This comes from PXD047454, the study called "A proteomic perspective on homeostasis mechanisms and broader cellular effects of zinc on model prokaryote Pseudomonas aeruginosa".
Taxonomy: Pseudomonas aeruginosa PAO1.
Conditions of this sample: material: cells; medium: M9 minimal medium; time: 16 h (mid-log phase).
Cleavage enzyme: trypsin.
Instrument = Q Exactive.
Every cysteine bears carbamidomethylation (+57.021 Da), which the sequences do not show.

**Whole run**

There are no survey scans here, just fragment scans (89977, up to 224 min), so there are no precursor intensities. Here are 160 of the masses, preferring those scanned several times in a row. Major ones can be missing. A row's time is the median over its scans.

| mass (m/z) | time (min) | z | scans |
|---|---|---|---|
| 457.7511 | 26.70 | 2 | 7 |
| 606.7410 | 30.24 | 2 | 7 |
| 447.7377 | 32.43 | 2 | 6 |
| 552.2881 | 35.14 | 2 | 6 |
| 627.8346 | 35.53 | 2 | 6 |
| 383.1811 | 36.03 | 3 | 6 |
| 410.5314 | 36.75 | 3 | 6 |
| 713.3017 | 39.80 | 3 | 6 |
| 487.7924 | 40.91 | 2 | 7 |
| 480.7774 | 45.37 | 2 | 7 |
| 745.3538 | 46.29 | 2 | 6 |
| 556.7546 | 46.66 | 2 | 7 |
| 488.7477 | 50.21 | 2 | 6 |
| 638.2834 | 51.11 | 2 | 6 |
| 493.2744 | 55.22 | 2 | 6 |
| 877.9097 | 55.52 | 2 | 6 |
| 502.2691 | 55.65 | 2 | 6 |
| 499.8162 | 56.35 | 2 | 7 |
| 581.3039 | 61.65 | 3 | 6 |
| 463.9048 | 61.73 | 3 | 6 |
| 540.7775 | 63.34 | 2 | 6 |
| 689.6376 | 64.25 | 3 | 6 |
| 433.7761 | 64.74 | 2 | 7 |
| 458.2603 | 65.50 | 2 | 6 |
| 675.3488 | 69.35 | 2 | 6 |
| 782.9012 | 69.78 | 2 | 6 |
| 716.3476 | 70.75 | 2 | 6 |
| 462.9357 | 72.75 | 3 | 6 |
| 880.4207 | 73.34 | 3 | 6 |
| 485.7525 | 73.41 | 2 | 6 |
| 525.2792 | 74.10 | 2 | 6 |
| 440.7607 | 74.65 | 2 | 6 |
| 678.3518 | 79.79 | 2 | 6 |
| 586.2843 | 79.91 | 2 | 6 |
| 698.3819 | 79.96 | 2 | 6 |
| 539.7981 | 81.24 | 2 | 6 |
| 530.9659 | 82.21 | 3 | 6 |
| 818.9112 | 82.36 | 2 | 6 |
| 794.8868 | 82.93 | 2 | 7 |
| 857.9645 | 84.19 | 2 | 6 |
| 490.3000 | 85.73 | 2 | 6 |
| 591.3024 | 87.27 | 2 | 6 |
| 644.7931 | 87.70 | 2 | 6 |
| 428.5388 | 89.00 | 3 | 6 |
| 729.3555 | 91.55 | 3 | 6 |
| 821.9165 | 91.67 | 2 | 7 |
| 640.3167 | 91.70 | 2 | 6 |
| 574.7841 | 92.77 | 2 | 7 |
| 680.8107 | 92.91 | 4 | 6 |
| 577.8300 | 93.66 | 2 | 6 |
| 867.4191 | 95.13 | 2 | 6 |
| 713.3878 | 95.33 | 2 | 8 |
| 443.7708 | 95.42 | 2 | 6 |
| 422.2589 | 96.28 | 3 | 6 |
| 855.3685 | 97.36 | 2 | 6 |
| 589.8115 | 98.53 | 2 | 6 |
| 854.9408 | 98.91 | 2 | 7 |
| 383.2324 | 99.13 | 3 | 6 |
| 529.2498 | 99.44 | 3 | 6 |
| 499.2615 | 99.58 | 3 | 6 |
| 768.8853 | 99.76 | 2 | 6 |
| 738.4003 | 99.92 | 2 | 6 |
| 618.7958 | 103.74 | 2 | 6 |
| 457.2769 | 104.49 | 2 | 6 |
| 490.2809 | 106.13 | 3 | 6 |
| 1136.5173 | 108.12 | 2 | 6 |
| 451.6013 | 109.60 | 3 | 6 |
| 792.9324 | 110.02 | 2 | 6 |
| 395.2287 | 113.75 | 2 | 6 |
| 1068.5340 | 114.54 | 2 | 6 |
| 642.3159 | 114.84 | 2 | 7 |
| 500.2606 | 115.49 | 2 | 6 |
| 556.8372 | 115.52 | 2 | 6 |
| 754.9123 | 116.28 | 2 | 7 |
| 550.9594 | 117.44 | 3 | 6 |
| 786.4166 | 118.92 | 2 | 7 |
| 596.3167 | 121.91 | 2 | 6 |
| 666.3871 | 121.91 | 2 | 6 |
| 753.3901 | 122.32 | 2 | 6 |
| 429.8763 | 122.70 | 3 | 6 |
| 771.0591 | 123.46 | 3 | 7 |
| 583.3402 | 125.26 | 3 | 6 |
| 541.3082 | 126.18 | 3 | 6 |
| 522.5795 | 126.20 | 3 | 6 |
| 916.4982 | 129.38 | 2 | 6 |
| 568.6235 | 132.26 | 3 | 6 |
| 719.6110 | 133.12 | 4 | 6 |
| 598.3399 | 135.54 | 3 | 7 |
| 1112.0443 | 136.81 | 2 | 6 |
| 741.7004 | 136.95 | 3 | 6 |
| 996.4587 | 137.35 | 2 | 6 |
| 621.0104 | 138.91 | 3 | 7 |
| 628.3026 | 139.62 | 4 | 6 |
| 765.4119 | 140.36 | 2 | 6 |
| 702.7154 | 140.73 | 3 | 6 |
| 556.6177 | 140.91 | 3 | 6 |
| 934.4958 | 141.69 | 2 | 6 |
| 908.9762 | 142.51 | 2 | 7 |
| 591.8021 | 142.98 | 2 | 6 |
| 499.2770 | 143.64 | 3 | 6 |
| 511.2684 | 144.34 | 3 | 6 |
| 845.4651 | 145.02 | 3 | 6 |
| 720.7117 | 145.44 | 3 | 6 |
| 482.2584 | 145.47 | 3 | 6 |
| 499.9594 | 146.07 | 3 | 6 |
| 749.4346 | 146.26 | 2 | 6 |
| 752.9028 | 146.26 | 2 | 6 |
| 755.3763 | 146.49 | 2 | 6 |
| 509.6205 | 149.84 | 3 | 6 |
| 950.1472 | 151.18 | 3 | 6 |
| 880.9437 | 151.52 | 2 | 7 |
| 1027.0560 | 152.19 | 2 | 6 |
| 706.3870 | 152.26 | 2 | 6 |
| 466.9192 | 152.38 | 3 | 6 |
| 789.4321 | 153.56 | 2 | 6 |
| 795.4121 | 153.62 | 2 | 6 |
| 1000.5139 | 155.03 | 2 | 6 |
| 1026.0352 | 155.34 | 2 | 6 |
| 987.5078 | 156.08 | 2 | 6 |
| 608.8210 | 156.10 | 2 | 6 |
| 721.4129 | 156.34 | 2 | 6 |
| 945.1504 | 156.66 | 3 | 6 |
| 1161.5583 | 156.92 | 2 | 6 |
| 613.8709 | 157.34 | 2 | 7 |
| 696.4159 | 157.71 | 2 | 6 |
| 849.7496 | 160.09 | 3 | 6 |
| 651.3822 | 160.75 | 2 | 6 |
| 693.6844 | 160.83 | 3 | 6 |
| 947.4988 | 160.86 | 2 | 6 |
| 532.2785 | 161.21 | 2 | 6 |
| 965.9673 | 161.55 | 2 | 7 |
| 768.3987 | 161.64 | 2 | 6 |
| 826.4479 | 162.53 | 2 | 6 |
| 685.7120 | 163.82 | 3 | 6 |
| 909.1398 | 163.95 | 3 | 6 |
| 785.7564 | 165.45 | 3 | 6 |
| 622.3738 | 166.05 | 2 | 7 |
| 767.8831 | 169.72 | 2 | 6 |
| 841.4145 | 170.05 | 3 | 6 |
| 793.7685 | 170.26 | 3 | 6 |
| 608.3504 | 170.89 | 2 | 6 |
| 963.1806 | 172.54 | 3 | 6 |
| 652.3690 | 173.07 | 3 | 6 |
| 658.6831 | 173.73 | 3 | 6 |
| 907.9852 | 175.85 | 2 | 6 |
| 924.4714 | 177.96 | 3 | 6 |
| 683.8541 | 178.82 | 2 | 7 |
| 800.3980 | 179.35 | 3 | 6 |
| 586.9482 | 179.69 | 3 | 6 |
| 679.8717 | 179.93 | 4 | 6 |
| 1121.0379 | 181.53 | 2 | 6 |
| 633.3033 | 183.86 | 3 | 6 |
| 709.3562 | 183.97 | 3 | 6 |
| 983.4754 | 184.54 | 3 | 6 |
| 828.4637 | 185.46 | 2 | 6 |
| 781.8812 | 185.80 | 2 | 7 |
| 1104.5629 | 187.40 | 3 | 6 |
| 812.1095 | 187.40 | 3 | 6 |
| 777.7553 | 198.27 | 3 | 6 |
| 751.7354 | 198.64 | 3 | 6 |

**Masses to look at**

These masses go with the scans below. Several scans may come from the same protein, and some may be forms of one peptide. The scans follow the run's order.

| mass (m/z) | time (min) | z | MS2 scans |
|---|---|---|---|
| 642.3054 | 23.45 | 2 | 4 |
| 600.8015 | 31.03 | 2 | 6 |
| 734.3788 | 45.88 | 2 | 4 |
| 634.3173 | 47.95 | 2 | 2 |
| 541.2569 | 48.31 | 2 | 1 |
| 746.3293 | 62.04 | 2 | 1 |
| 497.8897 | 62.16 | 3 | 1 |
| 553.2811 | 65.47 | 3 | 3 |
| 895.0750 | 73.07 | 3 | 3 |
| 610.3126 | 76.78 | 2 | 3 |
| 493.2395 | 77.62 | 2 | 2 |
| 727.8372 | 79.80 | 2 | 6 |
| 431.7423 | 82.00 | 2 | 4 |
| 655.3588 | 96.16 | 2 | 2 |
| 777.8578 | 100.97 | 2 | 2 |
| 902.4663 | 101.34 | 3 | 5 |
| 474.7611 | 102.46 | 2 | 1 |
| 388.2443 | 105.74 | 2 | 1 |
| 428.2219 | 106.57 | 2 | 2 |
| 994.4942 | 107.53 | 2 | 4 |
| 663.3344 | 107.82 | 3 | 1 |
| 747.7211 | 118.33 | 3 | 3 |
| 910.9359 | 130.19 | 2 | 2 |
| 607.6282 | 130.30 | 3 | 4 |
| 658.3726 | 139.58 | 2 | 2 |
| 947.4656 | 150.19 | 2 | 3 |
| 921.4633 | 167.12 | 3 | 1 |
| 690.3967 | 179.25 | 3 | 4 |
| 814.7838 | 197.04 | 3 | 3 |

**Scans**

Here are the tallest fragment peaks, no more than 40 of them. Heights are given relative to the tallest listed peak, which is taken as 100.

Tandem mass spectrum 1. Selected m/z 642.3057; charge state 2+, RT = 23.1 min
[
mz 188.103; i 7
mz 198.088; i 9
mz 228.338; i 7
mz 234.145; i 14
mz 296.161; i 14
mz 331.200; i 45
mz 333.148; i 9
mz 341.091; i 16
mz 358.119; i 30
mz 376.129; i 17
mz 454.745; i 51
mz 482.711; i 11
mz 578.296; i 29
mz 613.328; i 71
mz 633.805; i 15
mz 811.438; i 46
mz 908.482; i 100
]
Peak assignments: 908.482 is y9+, 613.328 is y6+, 454.745 is y9++, 811.438 is y8+, 331.200 is y3+, 358.119 is b3-H2O+, 578.296 is int PPTPGQ, 376.129 is b3+, 633.805 is precursor-NH3++, 234.145 is y2+, 296.161 is int PPT, 198.088 is b2-H2O+, 188.103 is a2+
Rank 1: QSCPPTPGQPSK
Estimated confidence: 90%
Protein: Aminopeptidase N (pepN, Q9HZC5)

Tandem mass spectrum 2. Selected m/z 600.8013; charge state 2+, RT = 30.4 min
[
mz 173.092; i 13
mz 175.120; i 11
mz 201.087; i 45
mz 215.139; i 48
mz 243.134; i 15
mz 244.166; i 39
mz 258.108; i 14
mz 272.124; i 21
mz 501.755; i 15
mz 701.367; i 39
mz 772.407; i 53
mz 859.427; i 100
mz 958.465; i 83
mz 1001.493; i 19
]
Peak assignments: 958.465 is y10+, 772.407 is y8+, 215.139 is a2+, 201.087 is int EA, 701.367 is y7+, 243.134 is b2+, 258.108 is int GEA, 173.092 is int EA-CO, 175.120 is y1+
Rank 1: LEGEAVAQGGNR
Estimated confidence: 90%
Protein: Aminopeptidase N (pepN, Q9HZC5)

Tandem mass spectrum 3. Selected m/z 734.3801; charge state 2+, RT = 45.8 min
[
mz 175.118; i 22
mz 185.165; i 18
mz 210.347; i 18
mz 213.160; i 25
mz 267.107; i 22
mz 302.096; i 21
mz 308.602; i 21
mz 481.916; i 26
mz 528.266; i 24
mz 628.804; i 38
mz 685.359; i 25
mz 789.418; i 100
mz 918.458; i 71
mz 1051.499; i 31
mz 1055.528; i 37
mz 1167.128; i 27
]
Peak assignments: 789.418 is y8+, 918.458 is y9+, 1055.528 is y10+, 213.160 is b2+, 528.266 is y10++, 267.107 is int EH, 175.118 is y1+, 185.165 is a2+
Rank 1: VLAEHEGNISATAR
Estimated confidence: 90%
Protein: RoxR (roxR, Q9HVS8)

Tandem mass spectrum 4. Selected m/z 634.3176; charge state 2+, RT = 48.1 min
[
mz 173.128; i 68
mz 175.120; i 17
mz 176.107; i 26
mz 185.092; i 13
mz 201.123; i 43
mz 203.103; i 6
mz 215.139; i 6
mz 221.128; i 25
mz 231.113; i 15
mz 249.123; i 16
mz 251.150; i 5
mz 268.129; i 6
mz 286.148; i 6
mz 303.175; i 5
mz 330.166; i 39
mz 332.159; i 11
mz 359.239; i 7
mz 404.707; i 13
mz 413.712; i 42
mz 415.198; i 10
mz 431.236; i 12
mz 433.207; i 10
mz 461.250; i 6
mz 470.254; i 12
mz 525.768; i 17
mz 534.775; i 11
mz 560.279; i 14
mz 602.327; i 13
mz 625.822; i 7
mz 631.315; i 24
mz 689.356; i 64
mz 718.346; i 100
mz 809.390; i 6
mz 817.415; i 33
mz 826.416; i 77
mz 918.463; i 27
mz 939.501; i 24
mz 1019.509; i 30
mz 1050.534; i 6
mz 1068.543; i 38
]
Peak assignments: 718.346 is y6+, 817.415 is y7+, 1019.509 is y9+, 918.463 is y8+, 221.128 is a2+, 631.315 is y5+, 175.120 is y1+, 249.123 is b2+, 231.113 is b2-H2O+, 560.279 is y4+, 431.236 is y3+, 332.159 is b3-H2O+, 433.207 is b4-H2O+, 286.148 is y2-NH3+, 303.175 is y2+
Rank 1: FTTTVSAEQQR
Estimated confidence: 99%
Protein: Aminopeptidase N (pepN, Q9HZC5)
Another precursor seems to contribute: TVEIHSNEIAR, charge 2, m/z 634.83; its peaks: 201.123 is b2+, 330.166 is b3+, 359.239 is y3+, 602.327 is y5+, 689.356 is y6+, 826.416 is y7+, 939.501 is y8+, 1068.543 is y9+

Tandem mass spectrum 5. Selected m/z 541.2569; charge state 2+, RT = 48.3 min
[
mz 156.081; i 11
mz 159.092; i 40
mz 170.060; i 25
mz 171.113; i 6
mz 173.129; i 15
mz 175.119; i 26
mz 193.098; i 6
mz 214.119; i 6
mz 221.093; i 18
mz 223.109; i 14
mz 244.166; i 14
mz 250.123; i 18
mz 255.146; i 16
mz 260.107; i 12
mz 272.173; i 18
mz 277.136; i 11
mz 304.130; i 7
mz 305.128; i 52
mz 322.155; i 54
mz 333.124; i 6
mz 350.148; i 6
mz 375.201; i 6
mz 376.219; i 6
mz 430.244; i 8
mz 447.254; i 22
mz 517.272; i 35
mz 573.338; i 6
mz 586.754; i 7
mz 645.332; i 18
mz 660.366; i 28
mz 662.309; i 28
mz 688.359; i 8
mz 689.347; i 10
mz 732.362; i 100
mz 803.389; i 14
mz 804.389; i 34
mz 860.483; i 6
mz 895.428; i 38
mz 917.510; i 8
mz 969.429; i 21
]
Peak assignments: 732.362 is y7+, 322.155 is a2+, 159.092 is immonium W, 895.428 is y8+, 517.272 is y5+, 175.119 is y1+, 272.173 is y2+, 645.332 is y6+, 255.146 is y2-NH3+, 430.244 is y4+, 350.148 is b2+
Rank 1: WYSQSGTPR
Estimated confidence: 99%
Protein: Aminopeptidase N (pepN, Q9HZC5)

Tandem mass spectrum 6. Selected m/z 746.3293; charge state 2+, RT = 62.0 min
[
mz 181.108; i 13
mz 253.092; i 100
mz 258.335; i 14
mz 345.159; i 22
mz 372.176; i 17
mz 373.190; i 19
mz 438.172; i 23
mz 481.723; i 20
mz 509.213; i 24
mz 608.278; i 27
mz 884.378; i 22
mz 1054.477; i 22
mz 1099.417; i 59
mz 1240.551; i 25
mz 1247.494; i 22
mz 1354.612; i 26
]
Peak assignments: 253.092 is b2+, 1099.417 is b10+, 608.278 is b6+, 1354.612 is y12+, 509.213 is b5+, 438.172 is b4+, 884.378 is y7+, 1054.477 is y9+
Rank 1: HDGQAVTCDDFVK
Estimated confidence: 99%
Protein: Aminopeptidase N (pepN, Q9HZC5)

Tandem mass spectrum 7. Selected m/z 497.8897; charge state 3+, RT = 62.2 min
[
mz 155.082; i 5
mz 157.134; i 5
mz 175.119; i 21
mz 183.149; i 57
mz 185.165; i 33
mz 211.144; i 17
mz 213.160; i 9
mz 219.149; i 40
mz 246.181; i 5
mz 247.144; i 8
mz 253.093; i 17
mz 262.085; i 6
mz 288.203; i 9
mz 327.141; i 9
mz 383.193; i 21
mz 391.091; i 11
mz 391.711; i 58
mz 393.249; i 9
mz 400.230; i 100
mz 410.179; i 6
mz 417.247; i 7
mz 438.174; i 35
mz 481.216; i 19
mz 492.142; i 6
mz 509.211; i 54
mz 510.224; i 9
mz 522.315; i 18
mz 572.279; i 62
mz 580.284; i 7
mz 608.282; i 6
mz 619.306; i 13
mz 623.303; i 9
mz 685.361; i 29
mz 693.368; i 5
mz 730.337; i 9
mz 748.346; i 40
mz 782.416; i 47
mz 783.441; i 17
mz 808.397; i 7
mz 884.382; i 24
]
The same neutral mass as scan 6, in a different charge state and at about the same time. Recurring here: scan 6's b2+, b4+, b5+, b6+ and y7+.
Peak assignments: 509.211 is b5+, 438.174 is b4+, 884.382 is y7+, 481.216 is a5+, 253.093 is b2+, 623.303 is y5+, 393.249 is y3+, 580.284 is a6+, 410.179 is a4+, 608.282 is b6+, 246.181 is y2+
Rank 1: HDGQAVTCDDFVK
Estimated confidence: 99%
Protein: Aminopeptidase N (pepN, Q9HZC5)
Another precursor seems to contribute: VIPIGDPQR, charge 2, m/z 497.79; its peaks: 175.119 is y1+, 213.160 is b2+, 400.230 is y3+, 572.279 is y5+, 685.361 is y6+, 782.416 is y7+

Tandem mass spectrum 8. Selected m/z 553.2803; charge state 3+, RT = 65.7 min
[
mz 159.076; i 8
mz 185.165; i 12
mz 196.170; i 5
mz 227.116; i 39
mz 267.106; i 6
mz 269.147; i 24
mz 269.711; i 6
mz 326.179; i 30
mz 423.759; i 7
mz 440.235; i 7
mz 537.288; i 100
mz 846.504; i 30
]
Peak assignments: 537.288 is y5+, 269.147 is y5++, 185.165 is a2+, 440.235 is y4+
Rank 1: LVNSNESTYIPAGHR
Estimated confidence: 60%
Close rivals: none of these, probability 40%
Protein: Alginate biosynthesis protein AlgA (wbpW, Q9HTB7), if the peptide is right

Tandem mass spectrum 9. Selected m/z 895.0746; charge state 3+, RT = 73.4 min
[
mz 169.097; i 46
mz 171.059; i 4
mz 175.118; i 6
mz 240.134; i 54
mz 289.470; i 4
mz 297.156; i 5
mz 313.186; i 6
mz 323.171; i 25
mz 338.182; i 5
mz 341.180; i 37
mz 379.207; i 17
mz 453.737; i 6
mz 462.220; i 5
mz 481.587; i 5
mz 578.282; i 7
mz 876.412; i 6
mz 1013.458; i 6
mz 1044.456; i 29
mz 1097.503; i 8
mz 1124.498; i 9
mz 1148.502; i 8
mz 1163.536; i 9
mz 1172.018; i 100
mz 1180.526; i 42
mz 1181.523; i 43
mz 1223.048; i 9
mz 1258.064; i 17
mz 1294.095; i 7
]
Peak assignments: none made
Rank 1: none found

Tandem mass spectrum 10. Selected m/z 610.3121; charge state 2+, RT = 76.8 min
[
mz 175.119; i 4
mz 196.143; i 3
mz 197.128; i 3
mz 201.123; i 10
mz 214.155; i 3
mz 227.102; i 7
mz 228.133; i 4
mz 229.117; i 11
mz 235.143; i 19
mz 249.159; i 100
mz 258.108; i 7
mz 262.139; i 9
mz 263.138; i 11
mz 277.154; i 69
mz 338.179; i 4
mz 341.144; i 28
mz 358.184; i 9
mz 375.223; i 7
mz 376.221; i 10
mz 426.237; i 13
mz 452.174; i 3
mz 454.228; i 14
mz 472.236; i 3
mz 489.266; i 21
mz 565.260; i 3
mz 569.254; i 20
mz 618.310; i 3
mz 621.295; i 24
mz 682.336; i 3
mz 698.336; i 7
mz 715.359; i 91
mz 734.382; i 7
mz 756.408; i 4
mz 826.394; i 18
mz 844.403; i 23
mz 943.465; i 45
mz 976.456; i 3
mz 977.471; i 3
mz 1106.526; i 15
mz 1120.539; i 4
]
Peak assignments: 249.159 is a2+, 715.359 is y6+, 277.154 is b2+, 943.465 is y8+, 341.144 is int PEN, 844.403 is y7+, 489.266 is y4+, 569.254 is int PENID, 235.143 is int YV-CO, 826.394 is y7-H2O+, 1106.526 is y9+, 454.228 is int PENI, 229.117 is int VE, 263.138 is int YV, 376.221 is b3+, 201.123 is int VE-CO, 262.139 is y2+, 358.184 is y6++, 698.336 is y6-NH3+, 227.102 is int EP, 375.223 is y3+, 228.133 is int NI, 472.236 is y8++, 618.310 is y5+
Rank 1: IYVEPENIDK
Estimated confidence: 99%
Protein: Aminopeptidase N (pepN, Q9HZC5)

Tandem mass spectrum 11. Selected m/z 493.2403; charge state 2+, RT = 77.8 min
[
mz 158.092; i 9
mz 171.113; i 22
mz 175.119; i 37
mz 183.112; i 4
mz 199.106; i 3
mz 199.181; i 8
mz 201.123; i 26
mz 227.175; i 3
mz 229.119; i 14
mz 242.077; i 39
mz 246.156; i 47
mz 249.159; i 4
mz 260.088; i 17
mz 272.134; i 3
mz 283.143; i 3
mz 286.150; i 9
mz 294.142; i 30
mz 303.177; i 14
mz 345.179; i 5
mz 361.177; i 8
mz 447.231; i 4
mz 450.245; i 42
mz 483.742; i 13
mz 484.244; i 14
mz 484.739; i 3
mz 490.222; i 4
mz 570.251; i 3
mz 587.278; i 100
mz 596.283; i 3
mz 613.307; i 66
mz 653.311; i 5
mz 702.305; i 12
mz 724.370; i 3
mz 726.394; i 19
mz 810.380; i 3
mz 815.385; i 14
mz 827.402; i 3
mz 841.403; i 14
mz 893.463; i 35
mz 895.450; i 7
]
Peak assignments: 613.307 is y4+, 450.245 is y3+, 242.077 is b3-H2O+, 175.119 is y1+, 726.394 is y5+, 260.088 is b3+, 303.177 is y2+, 158.092 is y1-NH3+, 286.150 is y2-NH3+, 596.283 is y4-NH3+
Rank 1: GSDLYFQR
Estimated confidence: 99%
Protein: Aminopeptidase N (pepN, Q9HZC5)

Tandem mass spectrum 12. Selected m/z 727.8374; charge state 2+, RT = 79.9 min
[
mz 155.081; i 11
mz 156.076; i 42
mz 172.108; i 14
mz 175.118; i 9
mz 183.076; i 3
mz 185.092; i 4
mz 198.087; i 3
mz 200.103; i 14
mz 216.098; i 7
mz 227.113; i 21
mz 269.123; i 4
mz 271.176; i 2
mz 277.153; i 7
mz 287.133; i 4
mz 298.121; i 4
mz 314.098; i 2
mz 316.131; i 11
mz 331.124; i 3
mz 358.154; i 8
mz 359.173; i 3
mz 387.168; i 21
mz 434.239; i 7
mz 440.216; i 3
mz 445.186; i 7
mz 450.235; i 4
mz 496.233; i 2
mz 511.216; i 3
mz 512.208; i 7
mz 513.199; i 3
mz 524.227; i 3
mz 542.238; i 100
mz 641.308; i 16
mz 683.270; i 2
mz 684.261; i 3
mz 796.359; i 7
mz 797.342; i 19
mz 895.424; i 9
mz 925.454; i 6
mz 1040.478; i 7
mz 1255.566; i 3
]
Peak assignments: none made
Rank 1: unknown

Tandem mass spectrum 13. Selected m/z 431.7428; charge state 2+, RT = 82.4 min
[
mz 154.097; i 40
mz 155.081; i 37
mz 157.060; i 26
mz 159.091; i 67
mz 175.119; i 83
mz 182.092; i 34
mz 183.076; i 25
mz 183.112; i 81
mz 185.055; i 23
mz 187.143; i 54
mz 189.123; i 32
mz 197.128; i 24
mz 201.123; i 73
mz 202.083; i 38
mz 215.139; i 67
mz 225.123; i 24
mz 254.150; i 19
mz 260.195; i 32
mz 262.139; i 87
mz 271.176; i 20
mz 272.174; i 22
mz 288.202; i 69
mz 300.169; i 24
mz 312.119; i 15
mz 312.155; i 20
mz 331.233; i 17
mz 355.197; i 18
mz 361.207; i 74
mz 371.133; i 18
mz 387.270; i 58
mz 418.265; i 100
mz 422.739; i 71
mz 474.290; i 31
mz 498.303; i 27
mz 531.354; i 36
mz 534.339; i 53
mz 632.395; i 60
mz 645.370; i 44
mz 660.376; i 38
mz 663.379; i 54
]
Peak assignments: 175.119 is y1+, 422.739 is precursor-H2O++, 288.202 is y2+, 387.270 is y3+, 663.379 is y5+, 534.339 is y4+, 645.370 is y5-H2O+, 182.092 is b2-H2O+, 183.076 is b2-NH3+, 271.176 is y2-NH3+, 312.119 is b3-NH3+
Rank 1: QAEFVLR
Estimated confidence: 99%
Protein: Aminopeptidase N (pepN, Q9HZC5)

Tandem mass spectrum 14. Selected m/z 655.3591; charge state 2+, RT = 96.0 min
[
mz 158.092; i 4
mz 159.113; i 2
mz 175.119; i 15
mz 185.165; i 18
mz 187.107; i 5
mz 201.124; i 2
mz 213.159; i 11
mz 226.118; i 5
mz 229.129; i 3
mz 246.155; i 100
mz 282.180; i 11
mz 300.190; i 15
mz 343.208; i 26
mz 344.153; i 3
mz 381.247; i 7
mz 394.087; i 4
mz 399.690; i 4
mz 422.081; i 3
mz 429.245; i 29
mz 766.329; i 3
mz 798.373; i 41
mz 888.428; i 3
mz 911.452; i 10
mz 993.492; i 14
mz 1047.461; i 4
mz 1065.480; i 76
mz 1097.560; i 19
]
Peak assignments: 246.155 is y2+, 798.373 is y7+, 343.208 is y3+, 1097.560 is y10+, 185.165 is a2+, 175.119 is y1+, 300.190 is b3+, 993.492 is y9-NH3+, 282.180 is b3-H2O+, 213.159 is b2+, 911.452 is y8+, 381.247 is b4-H2O+, 187.107 is int VS, 158.092 is y1-NH3+, 399.690 is y7++, 229.129 is y2-NH3+, 159.113 is int VS-CO
Rank 1: LVSVLPNEDPAR
Estimated confidence: 99%
Protein: Cytochrome c-type biogenesis protein CycH (cycH, Q9I3M9)

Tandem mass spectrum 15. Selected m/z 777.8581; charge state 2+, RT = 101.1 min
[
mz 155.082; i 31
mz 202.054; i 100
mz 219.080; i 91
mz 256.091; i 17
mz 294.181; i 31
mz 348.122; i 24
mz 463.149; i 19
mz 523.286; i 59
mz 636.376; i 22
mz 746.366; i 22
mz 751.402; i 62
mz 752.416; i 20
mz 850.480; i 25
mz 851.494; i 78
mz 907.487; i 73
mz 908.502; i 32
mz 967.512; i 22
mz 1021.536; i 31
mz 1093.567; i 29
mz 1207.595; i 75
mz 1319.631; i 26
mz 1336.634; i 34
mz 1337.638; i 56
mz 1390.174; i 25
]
Peak assignments: 219.080 is b2+, 1207.595 is y11+, 907.487 is y8+, 751.402 is y6+, 523.286 is y4+, 1336.634 is y12+, 155.082 is b2-CH4SO+, 294.181 is y2+, 1021.536 is y9+, 1319.631 is y12-NH3+, 850.480 is y7+, 348.122 is b3+, 636.376 is y5+, 463.149 is b4+
Rank 1: AM[+15.9949]EDANGVDLTQFK
Estimated confidence: 99%
Protein: Aminopeptidase N (pepN, Q9HZC5)

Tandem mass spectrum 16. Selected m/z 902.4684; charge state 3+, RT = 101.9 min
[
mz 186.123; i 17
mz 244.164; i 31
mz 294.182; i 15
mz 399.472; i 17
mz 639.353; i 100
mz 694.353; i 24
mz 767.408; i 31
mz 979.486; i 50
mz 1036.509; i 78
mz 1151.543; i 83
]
Peak assignments: 639.353 is y6+, 1151.543 is y11+, 1036.509 is y10+, 979.486 is y9+, 767.408 is y7+, 186.123 is b2+
Rank 1: GKPLSTAQSSAQALTIDGPDQPQAARP
Estimated confidence: 60%
Close rivals: none of these, probability 40%
Protein: Cytochrome c-type biogenesis protein CycH (cycH, Q9I3M9), if the peptide is right

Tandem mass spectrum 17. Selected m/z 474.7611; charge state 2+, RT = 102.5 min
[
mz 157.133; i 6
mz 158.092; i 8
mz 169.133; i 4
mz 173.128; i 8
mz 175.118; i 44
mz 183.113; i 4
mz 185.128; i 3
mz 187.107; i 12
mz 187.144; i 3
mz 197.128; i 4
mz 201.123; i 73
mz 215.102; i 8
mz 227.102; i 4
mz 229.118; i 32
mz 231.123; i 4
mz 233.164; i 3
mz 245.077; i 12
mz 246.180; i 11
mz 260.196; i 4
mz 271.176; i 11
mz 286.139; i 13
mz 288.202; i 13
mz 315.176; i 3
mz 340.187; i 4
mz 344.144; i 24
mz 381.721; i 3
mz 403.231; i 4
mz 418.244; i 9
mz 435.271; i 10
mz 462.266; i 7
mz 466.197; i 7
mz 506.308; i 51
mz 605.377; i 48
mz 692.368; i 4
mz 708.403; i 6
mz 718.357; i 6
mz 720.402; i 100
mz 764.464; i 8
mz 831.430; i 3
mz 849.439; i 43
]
Peak assignments: 720.402 is y6+, 201.123 is a2+, 506.308 is y4+, 605.377 is y5+, 175.118 is y1+, 849.439 is y7+, 229.118 is b2+, 344.144 is b3+, 286.139 is int DVA, 288.202 is y2+, 187.107 is int DV-CO, 245.077 is int ED, 271.176 is y2-NH3+, 435.271 is y3+, 418.244 is y3-NH3+, 158.092 is y1-NH3+, 215.102 is int DV, 831.430 is y7-H2O+
Rank 1: VEDVAFLR
Estimated confidence: 99%
Protein: Aminopeptidase N (pepN, Q9HZC5)

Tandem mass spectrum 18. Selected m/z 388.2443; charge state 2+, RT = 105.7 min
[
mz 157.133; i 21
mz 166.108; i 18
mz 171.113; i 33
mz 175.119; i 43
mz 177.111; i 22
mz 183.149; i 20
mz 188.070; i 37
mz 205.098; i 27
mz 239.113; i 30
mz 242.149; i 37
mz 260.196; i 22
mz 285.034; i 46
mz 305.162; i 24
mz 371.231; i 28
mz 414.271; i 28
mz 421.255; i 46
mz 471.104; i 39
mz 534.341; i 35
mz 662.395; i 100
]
Peak assignments: 662.395 is y6+, 421.255 is y3+, 175.119 is y1+, 242.149 is b3+, 534.341 is y4+, 171.113 is b2+, 305.162 is y2-NH3+
Rank 1: LGALVFR
Estimated confidence: 50%
Close rivals: IGAIVFR, probability 50%
These differ only by I and L, which have the same mass.
Protein: Phosphatidylglycerol lysyltransferase (PA0920, Q9I537)

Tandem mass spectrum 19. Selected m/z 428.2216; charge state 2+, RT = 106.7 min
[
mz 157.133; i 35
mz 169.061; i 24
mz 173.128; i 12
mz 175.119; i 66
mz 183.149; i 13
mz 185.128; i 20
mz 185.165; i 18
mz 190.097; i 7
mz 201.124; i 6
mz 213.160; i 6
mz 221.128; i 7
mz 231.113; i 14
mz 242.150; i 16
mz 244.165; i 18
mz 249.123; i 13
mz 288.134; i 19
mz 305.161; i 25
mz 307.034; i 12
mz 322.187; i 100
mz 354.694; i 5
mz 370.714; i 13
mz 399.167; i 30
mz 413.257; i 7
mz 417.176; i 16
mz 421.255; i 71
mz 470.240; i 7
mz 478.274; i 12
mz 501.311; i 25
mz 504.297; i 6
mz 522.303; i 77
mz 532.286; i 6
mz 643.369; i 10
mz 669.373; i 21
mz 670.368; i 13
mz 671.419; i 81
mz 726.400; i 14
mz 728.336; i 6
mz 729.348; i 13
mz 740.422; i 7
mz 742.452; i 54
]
Peak assignments: 322.187 is y2+, 522.303 is y4+, 421.255 is y3+, 175.119 is y1+, 305.161 is y2-NH3+, 169.061 is b2-H2O+, 669.373 is y5+, 417.176 is b4-H2O+, 231.113 is int FT-H2O, 249.123 is int FT, 173.128 is int TV-CO, 221.128 is int FT-CO, 504.297 is y4-H2O+, 201.124 is int TV, 354.694 is y6-H2O++
Rank 1: EGFTVFR
Estimated confidence: 99%
Protein: Aminopeptidase N (pepN, Q9HZC5)

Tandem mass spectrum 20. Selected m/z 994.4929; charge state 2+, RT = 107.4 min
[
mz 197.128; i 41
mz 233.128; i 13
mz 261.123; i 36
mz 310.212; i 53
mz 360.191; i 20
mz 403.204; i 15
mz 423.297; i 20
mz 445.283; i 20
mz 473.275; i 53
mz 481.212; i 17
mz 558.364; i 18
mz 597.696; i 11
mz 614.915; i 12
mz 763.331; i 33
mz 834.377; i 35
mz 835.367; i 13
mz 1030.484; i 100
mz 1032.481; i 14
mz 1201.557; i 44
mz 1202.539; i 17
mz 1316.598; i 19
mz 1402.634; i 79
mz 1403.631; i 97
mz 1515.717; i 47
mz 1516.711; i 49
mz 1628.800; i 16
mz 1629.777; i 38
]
Peak assignments: 1030.484 is y11+, 1403.631 is y15+ iso1, 1402.634 is y15+, 310.212 is int PVL, 473.275 is b4+, 1516.711 is y16+ iso1, 1515.717 is y16+, 1201.557 is y13+, 197.128 is int PV, 261.123 is b2+, 834.377 is y9+, 763.331 is y8+, 423.297 is int PVLL, 445.283 is a4+, 360.191 is b3+, 1628.800 is y17+, 403.204 is y4+, 233.128 is a2+
Rank 1: YPVLLSNGNPVASGSEGNGR
Estimated confidence: 90%
Protein: Aminopeptidase N (pepN, Q9HZC5)

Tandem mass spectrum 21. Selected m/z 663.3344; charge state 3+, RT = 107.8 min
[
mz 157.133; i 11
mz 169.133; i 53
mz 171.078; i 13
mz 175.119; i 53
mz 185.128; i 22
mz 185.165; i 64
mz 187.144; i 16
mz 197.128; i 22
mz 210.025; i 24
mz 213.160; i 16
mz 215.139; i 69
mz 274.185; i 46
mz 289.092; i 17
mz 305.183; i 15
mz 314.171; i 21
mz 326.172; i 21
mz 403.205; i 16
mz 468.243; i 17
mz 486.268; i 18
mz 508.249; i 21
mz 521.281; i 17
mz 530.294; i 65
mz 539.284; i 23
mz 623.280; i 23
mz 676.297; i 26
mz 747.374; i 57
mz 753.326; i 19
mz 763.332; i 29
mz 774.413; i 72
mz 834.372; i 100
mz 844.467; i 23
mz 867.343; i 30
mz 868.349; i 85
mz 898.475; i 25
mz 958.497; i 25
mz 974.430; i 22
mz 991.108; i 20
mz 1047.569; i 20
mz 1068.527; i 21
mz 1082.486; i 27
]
Same neutral mass as scan 20, at another charge and at about the same time. The peaks in common include scan 20's y4+, y8+ and y9+.
Peak assignments: 834.372 is y9+, 175.119 is y1+, 763.332 is y8+, 676.297 is y7+, 958.497 is b9+, 844.467 is b8+, 403.205 is y4+
Rank 1: YPVLLSNGNPVASGSEGNGR
Estimated confidence: 90%
Protein: Aminopeptidase N (pepN, Q9HZC5)

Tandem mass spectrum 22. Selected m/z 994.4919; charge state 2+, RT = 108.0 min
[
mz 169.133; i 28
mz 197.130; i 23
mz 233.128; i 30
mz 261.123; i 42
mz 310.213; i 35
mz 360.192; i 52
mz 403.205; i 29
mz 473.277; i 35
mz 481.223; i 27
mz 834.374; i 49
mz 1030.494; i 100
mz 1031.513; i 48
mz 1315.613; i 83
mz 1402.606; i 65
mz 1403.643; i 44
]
The same precursor as scan 20. The peaks in common include that scan's b2+, b3+, b4+, y4+, y9+ and y11+.
Peak assignments: 1030.494 is y11+, 360.192 is b3+, 834.374 is y9+, 261.123 is b2+, 310.213 is int PVL, 473.277 is b4+, 233.128 is a2+, 403.205 is y4+, 169.133 is int PV-CO, 197.130 is int PV
Rank 1: YPVLLSNGNPVASGSEGNGR
Estimated confidence: 90%
Protein: Aminopeptidase N (pepN, Q9HZC5)

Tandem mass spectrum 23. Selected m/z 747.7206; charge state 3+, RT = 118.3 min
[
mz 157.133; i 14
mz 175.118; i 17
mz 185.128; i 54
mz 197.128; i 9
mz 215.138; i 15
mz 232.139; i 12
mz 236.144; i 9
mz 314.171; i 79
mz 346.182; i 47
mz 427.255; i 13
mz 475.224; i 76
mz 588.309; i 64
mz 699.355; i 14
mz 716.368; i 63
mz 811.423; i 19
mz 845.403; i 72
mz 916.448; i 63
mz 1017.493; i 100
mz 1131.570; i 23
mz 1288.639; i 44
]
Peak assignments: 1017.493 is y9+, 314.171 is b3+, 475.224 is y4+, 845.403 is y7+, 588.309 is y5+, 716.368 is y6+, 916.448 is y8+, 185.128 is b2+, 346.182 is y3+, 1288.639 is y12+, 811.423 is b8+, 175.118 is y1+, 215.138 is int TL, 157.133 is a2+, 427.255 is b4+, 232.139 is y2+, 197.128 is int TL-H2O
Rank 1: IAELAGQQAAGTLTAEQLENGR
Estimated confidence: 99%
Protein: Cytochrome c-type biogenesis protein CycH (cycH, Q9I3M9)

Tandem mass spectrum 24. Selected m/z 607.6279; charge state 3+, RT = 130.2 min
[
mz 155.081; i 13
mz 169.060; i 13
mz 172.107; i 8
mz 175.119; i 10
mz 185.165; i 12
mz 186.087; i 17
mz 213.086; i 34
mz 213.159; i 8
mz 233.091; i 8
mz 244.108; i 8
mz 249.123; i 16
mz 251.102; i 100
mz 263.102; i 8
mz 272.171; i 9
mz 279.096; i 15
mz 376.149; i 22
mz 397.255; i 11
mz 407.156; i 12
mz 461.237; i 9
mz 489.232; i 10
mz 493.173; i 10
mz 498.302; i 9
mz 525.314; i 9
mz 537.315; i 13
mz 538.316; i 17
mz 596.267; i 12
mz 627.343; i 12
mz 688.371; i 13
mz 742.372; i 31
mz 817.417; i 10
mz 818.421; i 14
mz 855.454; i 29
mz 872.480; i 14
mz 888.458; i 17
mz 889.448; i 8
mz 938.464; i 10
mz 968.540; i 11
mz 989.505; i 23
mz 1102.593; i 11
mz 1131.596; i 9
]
Peak assignments: 251.102 is a2+, 742.372 is y6+, 855.454 is y7+, 376.149 is int PDY, 279.096 is b2+, 627.343 is y5+, 407.156 is b3+, 397.255 is y3+, 968.540 is y8+, 489.232 is int PDYL, 498.302 is y4+, 1131.596 is y9+
Rank 1: DYQAPDYLIDETHLK
Estimated confidence: 99%
Protein: Aminopeptidase N (pepN, Q9HZC5)

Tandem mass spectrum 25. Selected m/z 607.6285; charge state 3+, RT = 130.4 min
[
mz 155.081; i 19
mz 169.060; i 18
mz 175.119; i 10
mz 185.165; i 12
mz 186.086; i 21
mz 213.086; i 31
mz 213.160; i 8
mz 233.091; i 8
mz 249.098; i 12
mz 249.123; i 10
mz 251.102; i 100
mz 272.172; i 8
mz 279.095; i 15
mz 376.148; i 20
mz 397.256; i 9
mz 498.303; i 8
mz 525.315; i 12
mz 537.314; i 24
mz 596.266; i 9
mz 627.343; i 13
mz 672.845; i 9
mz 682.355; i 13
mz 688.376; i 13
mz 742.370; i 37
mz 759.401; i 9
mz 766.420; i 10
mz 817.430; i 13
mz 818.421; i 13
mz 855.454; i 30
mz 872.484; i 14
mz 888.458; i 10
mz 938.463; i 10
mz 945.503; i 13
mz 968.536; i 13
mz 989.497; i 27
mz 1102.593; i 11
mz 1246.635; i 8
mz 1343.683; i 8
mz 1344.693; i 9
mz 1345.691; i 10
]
Same precursor as scan 24 and at about the same time. Recurring here: scan 24's b2+, y3+, y4+, y5+, y6+, y7+ and y8+.
Peak assignments: 251.102 is a2+, 742.370 is y6+, 855.454 is y7+, 376.148 is int PDY, 279.095 is b2+, 968.536 is y8+, 627.343 is y5+, 1345.691 is y11+ iso2, 1344.693 is y11+ iso1, 397.256 is y3+, 1343.683 is y11+, 1246.635 is y10+, 498.303 is y4+
Rank 1: DYQAPDYLIDETHLK
Estimated confidence: 99%
Protein: Aminopeptidase N (pepN, Q9HZC5)

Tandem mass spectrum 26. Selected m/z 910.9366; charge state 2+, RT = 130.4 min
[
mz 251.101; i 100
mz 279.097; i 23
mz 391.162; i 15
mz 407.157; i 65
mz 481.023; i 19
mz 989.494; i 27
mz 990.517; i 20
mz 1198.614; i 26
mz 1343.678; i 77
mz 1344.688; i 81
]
Peak assignments: 251.101 is a2+, 1344.688 is y11+ iso1, 1343.678 is y11+, 407.157 is b3+, 279.097 is b2+
Rank 1: DYQAPDYLIDETHLK
Estimated confidence: 60%
Close rivals: none of these, probability 40%
Protein: Aminopeptidase N (pepN, Q9HZC5), if the peptide is right

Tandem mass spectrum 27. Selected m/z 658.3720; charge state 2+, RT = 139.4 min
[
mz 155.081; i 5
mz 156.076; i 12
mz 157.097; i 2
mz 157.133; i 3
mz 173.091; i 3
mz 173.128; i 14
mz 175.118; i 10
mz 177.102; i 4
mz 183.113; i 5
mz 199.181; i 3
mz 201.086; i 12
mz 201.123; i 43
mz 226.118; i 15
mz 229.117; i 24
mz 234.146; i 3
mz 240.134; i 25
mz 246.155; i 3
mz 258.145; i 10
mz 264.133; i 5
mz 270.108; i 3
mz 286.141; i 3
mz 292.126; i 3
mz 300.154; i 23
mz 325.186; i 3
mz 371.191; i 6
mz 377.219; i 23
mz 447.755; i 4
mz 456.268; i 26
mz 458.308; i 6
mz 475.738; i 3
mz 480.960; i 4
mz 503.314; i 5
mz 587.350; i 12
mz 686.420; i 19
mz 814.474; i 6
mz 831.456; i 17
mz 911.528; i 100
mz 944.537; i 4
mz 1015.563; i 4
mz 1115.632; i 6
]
Peak assignments: 911.528 is y8+, 201.123 is b2+, 456.268 is y8++, 240.134 is b3-H2O+, 229.117 is int VE, 686.420 is y6+, 226.118 is int PQ, 173.128 is a2+, 587.350 is y5+, 175.118 is y1+, 258.145 is b3+, 458.308 is y4+, 814.474 is y7+, 183.113 is b2-H2O+, 447.755 is y8-NH3++, 246.155 is y2+, 325.186 is int PQV, 292.126 is int SGF
Rank 1: LSGFPQVELVAR
Estimated confidence: 99%
Protein: Cytochrome c-type biogenesis protein CycH (cycH, Q9I3M9)

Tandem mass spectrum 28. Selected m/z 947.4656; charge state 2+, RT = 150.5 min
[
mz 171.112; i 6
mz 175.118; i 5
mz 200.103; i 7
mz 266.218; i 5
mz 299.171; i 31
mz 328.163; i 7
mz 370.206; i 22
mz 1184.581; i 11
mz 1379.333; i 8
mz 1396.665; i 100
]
Peak assignments: 1396.665 is y12+, 299.171 is b3+, 370.206 is b4+, 1184.581 is y10+, 328.163 is int QAQ, 200.103 is int QA, 171.112 is b2+, 175.118 is y1+
Rank 1: AVQAQPDSAQGWYFLGR
Estimated confidence: 90%
Protein: Cytochrome c-type biogenesis protein CycH (cycH, Q9I3M9)

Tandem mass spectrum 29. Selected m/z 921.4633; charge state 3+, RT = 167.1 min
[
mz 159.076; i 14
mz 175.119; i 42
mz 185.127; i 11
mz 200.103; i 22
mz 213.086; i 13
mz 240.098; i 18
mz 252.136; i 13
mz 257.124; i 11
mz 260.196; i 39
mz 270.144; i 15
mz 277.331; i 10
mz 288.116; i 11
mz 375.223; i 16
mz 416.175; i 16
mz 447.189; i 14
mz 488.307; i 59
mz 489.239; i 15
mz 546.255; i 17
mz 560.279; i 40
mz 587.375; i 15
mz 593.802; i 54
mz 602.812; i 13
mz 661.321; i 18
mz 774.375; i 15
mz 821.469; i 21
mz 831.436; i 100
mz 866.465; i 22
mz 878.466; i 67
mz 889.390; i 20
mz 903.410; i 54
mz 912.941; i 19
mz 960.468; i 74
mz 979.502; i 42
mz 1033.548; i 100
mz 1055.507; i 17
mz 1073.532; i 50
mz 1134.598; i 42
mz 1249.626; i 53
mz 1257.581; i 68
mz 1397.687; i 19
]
Peak assignments: 1033.548 is y9+, 488.307 is y4+, 1249.626 is y11+, 1134.598 is y10+, 260.196 is y2+, 821.469 is y7+, 889.390 is b10+, 1055.507 is b12-H2O+, 546.255 is int PDYAV, 375.223 is y3+, 587.375 is y5+, 270.144 is b3-H2O+, 447.189 is int PDYA, 288.116 is int SAE
Rank 1: VSTAGSAEEGLALAQQDTPDYAVLDLK
Estimated confidence: 90%
Protein: RoxR (roxR, Q9HVS8)

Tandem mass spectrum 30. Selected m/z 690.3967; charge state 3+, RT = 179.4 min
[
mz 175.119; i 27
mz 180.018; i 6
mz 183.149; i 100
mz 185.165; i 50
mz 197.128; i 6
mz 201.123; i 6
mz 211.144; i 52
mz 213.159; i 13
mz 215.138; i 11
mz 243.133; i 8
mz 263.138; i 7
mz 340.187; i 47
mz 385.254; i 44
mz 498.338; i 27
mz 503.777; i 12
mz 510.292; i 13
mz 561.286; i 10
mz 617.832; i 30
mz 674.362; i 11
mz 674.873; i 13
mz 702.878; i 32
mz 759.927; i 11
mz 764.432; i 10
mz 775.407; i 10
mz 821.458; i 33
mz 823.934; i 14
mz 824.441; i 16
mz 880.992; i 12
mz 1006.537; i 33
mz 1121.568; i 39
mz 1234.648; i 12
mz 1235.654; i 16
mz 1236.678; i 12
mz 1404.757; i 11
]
Peak assignments: 183.149 is int IP-CO, 211.144 is int IP, 185.165 is a2+, 340.187 is int PLE, 385.254 is y3+, 1121.568 is y10+, 1006.537 is y9+, 821.458 is y7+, 702.878 is y13++, 617.832 is y11++, 175.119 is y1+, 498.338 is y4+, 824.441 is y15++ iso1, 1235.654 is y11+ iso1, 823.934 is y15++, 510.292 is int PLELG, 213.159 is b2+, 503.777 is y9++, 1234.648 is y11+, 674.362 is y12++, 1404.757 is y13+, 215.138 is int LE-CO, 764.432 is y6+, 561.286 is y10++, 243.133 is int LE
Rank 1: VIPLELGLLDGQGHELPLR
Estimated confidence: 99%
Protein: Aminopeptidase N (pepN, Q9HZC5)

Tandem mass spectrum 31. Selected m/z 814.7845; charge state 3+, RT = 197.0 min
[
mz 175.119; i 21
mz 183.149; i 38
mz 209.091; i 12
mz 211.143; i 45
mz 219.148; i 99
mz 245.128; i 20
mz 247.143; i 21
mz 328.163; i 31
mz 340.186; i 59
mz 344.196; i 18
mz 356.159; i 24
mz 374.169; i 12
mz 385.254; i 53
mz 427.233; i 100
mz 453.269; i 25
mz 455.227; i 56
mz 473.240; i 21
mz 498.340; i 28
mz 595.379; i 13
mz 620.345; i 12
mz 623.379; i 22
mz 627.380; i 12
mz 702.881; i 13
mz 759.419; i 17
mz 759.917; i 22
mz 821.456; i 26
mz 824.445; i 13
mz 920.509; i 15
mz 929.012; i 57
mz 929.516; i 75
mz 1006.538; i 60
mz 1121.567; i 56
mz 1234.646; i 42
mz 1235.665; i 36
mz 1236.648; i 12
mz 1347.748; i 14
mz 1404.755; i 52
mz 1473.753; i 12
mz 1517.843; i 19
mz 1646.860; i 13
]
Against scan 30, the neutral mass is about 373.16 Da heavier. The peaks in common include that scan's y3+, y4+, y7+, y9+, y10+, y11+, y13+ and y13++.
Peak assignments: 219.148 is int FV-CO, 929.516 is y17++ iso1, 1006.538 is y9+, 340.186 is int PLE, 929.012 is y17++, 455.227 is b4-H2O+, 1121.567 is y10+, 385.254 is y3+, 1404.755 is y13+, 211.143 is int IP, 1234.646 is y11+, 183.149 is int IP-CO, 498.340 is y4+, 821.456 is y7+, 453.269 is int IPLE, 356.159 is b3-H2O+, 759.917 is y14++ iso1, 247.143 is int FV, 175.119 is y1+, 473.240 is b4+, 245.128 is int PF, 1517.843 is y14+, 344.196 is int PFV, 759.419 is y14++, 920.509 is y17-NH3++, 1347.748 is y12+, 1646.860 is y15+, 702.881 is y13++, 374.169 is b3+, 627.380 is y5+, 209.091 is b2-H2O+
Rank 1: EPFVIPLELGLLDGQGHELPLR
Estimated confidence: 99%
Protein: Aminopeptidase N (pepN, Q9HZC5)

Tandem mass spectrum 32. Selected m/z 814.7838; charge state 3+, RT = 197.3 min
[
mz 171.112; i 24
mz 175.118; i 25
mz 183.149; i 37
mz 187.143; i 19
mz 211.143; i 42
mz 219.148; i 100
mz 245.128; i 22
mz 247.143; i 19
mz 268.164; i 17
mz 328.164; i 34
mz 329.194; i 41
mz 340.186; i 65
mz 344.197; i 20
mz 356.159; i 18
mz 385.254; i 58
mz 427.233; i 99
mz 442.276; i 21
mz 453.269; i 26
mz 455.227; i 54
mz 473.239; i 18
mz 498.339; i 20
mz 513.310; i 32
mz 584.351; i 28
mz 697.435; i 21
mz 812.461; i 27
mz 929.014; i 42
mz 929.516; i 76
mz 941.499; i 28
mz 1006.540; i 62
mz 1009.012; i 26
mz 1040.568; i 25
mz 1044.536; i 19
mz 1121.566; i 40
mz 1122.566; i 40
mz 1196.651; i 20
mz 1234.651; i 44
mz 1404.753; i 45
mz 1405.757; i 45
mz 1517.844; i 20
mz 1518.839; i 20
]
Same precursor as scan 31 and at about the same time. The peaks in common include scan 31's y3+, y4+, y9+, y10+, y11+, y13+, y14+ and y17++.
Peak assignments: 929.516 is y17++ iso1, 340.186 is int PLE, 1006.540 is y9+, 385.254 is y3+, 455.227 is b4-H2O+, 1405.757 is y13+ iso1, 1404.753 is y13+, 1234.651 is y11+, 929.014 is y17++, 1121.566 is y10+, 1122.566 is y10+ iso1, 453.269 is int IPLE, 175.118 is y1+, 1518.839 is y14+ iso1, 344.197 is int PFV, 498.339 is y4+, 1517.844 is y14+, 356.159 is b3-H2O+, 473.239 is b4+
Rank 1: EPFVIPLELGLLDGQGHELPLR
Estimated confidence: 90%
Protein: Aminopeptidase N (pepN, Q9HZC5)

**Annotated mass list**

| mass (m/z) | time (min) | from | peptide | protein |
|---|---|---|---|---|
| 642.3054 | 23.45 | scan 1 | QSCPPTPGQPSK | pepN |
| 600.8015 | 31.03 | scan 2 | LEGEAVAQGGNR | pepN |
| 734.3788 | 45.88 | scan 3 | VLAEHEGNISATAR | roxR |
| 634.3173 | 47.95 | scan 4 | FTTTVSAEQQR | pepN |
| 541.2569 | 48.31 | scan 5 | WYSQSGTPR | pepN |
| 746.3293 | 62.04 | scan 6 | HDGQAVTCDDFVK | pepN |
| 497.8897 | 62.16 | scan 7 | HDGQAVTCDDFVK | pepN |
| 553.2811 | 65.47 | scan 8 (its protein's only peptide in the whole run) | LVNSNESTYIPAGHR (uncertain) | wbpW, if the peptide is right (rests on one peptide) |
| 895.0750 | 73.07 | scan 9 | unlabelled | - |
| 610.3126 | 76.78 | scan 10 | IYVEPENIDK | pepN |
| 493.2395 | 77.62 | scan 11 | GSDLYFQR | pepN |
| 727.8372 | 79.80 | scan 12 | unlabelled | - |
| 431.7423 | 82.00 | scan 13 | QAEFVLR | pepN |
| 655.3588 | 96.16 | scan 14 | LVSVLPNEDPAR | cycH |
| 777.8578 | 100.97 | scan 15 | AM[+15.9949]EDANGVDLTQFK | pepN |
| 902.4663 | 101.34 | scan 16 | GKPLSTAQSSAQALTIDGPDQPQAARP (uncertain) | cycH, if the peptide is right |
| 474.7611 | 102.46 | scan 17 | VEDVAFLR | pepN |
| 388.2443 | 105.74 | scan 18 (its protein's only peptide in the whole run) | LGALVFR (I or L uncertain) | Phosphatidylglycerol lysyltransferase (Q9I537) (rests on one peptide) |
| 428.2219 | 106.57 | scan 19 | EGFTVFR | pepN |
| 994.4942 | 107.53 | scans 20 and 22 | YPVLLSNGNPVASGSEGNGR | pepN |
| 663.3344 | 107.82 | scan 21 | YPVLLSNGNPVASGSEGNGR | pepN |
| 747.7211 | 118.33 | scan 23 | IAELAGQQAAGTLTAEQLENGR | cycH |
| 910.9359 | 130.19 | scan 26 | DYQAPDYLIDETHLK (uncertain) | pepN, if the peptide is right |
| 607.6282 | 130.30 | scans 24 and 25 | DYQAPDYLIDETHLK | pepN |
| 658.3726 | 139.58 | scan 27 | LSGFPQVELVAR | cycH |
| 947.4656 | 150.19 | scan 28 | AVQAQPDSAQGWYFLGR | cycH |
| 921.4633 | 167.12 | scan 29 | VSTAGSAEEGLALAQQDTPDYAVLDLK | roxR |
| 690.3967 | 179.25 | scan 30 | VIPLELGLLDGQGHELPLR | pepN |
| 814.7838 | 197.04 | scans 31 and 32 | EPFVIPLELGLLDGQGHELPLR | pepN |

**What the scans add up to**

- Scans 1, 2, 4, 5, 6, 7, 10, 11, 13, 15, 17, 19, 20, 21, 22, 24, 25, 30, 31 and 32: 15 peptides of Aminopeptidase N (pepN, Q9HZC5). These scans cover residues 13-27, 93-99, 147-177, 219-228, 326-332, 348-355, 409-443, 445-453 and 473-518 of its 885 residues. Scan 26 may belong here too.
- Scans 3 and 29: 2 peptides of RoxR (roxR, Q9HVS8). These scans cover residues 39-65 and 153-166 of its 186 residues.
- Scans 14, 23, 27 and 28: 4 peptides of Cytochrome c-type biogenesis protein CycH (cycH, Q9I3M9). These scans cover residues 47-68, 142-158, 247-258 and 354-365 of its 407 residues. Scan 16 may belong here too.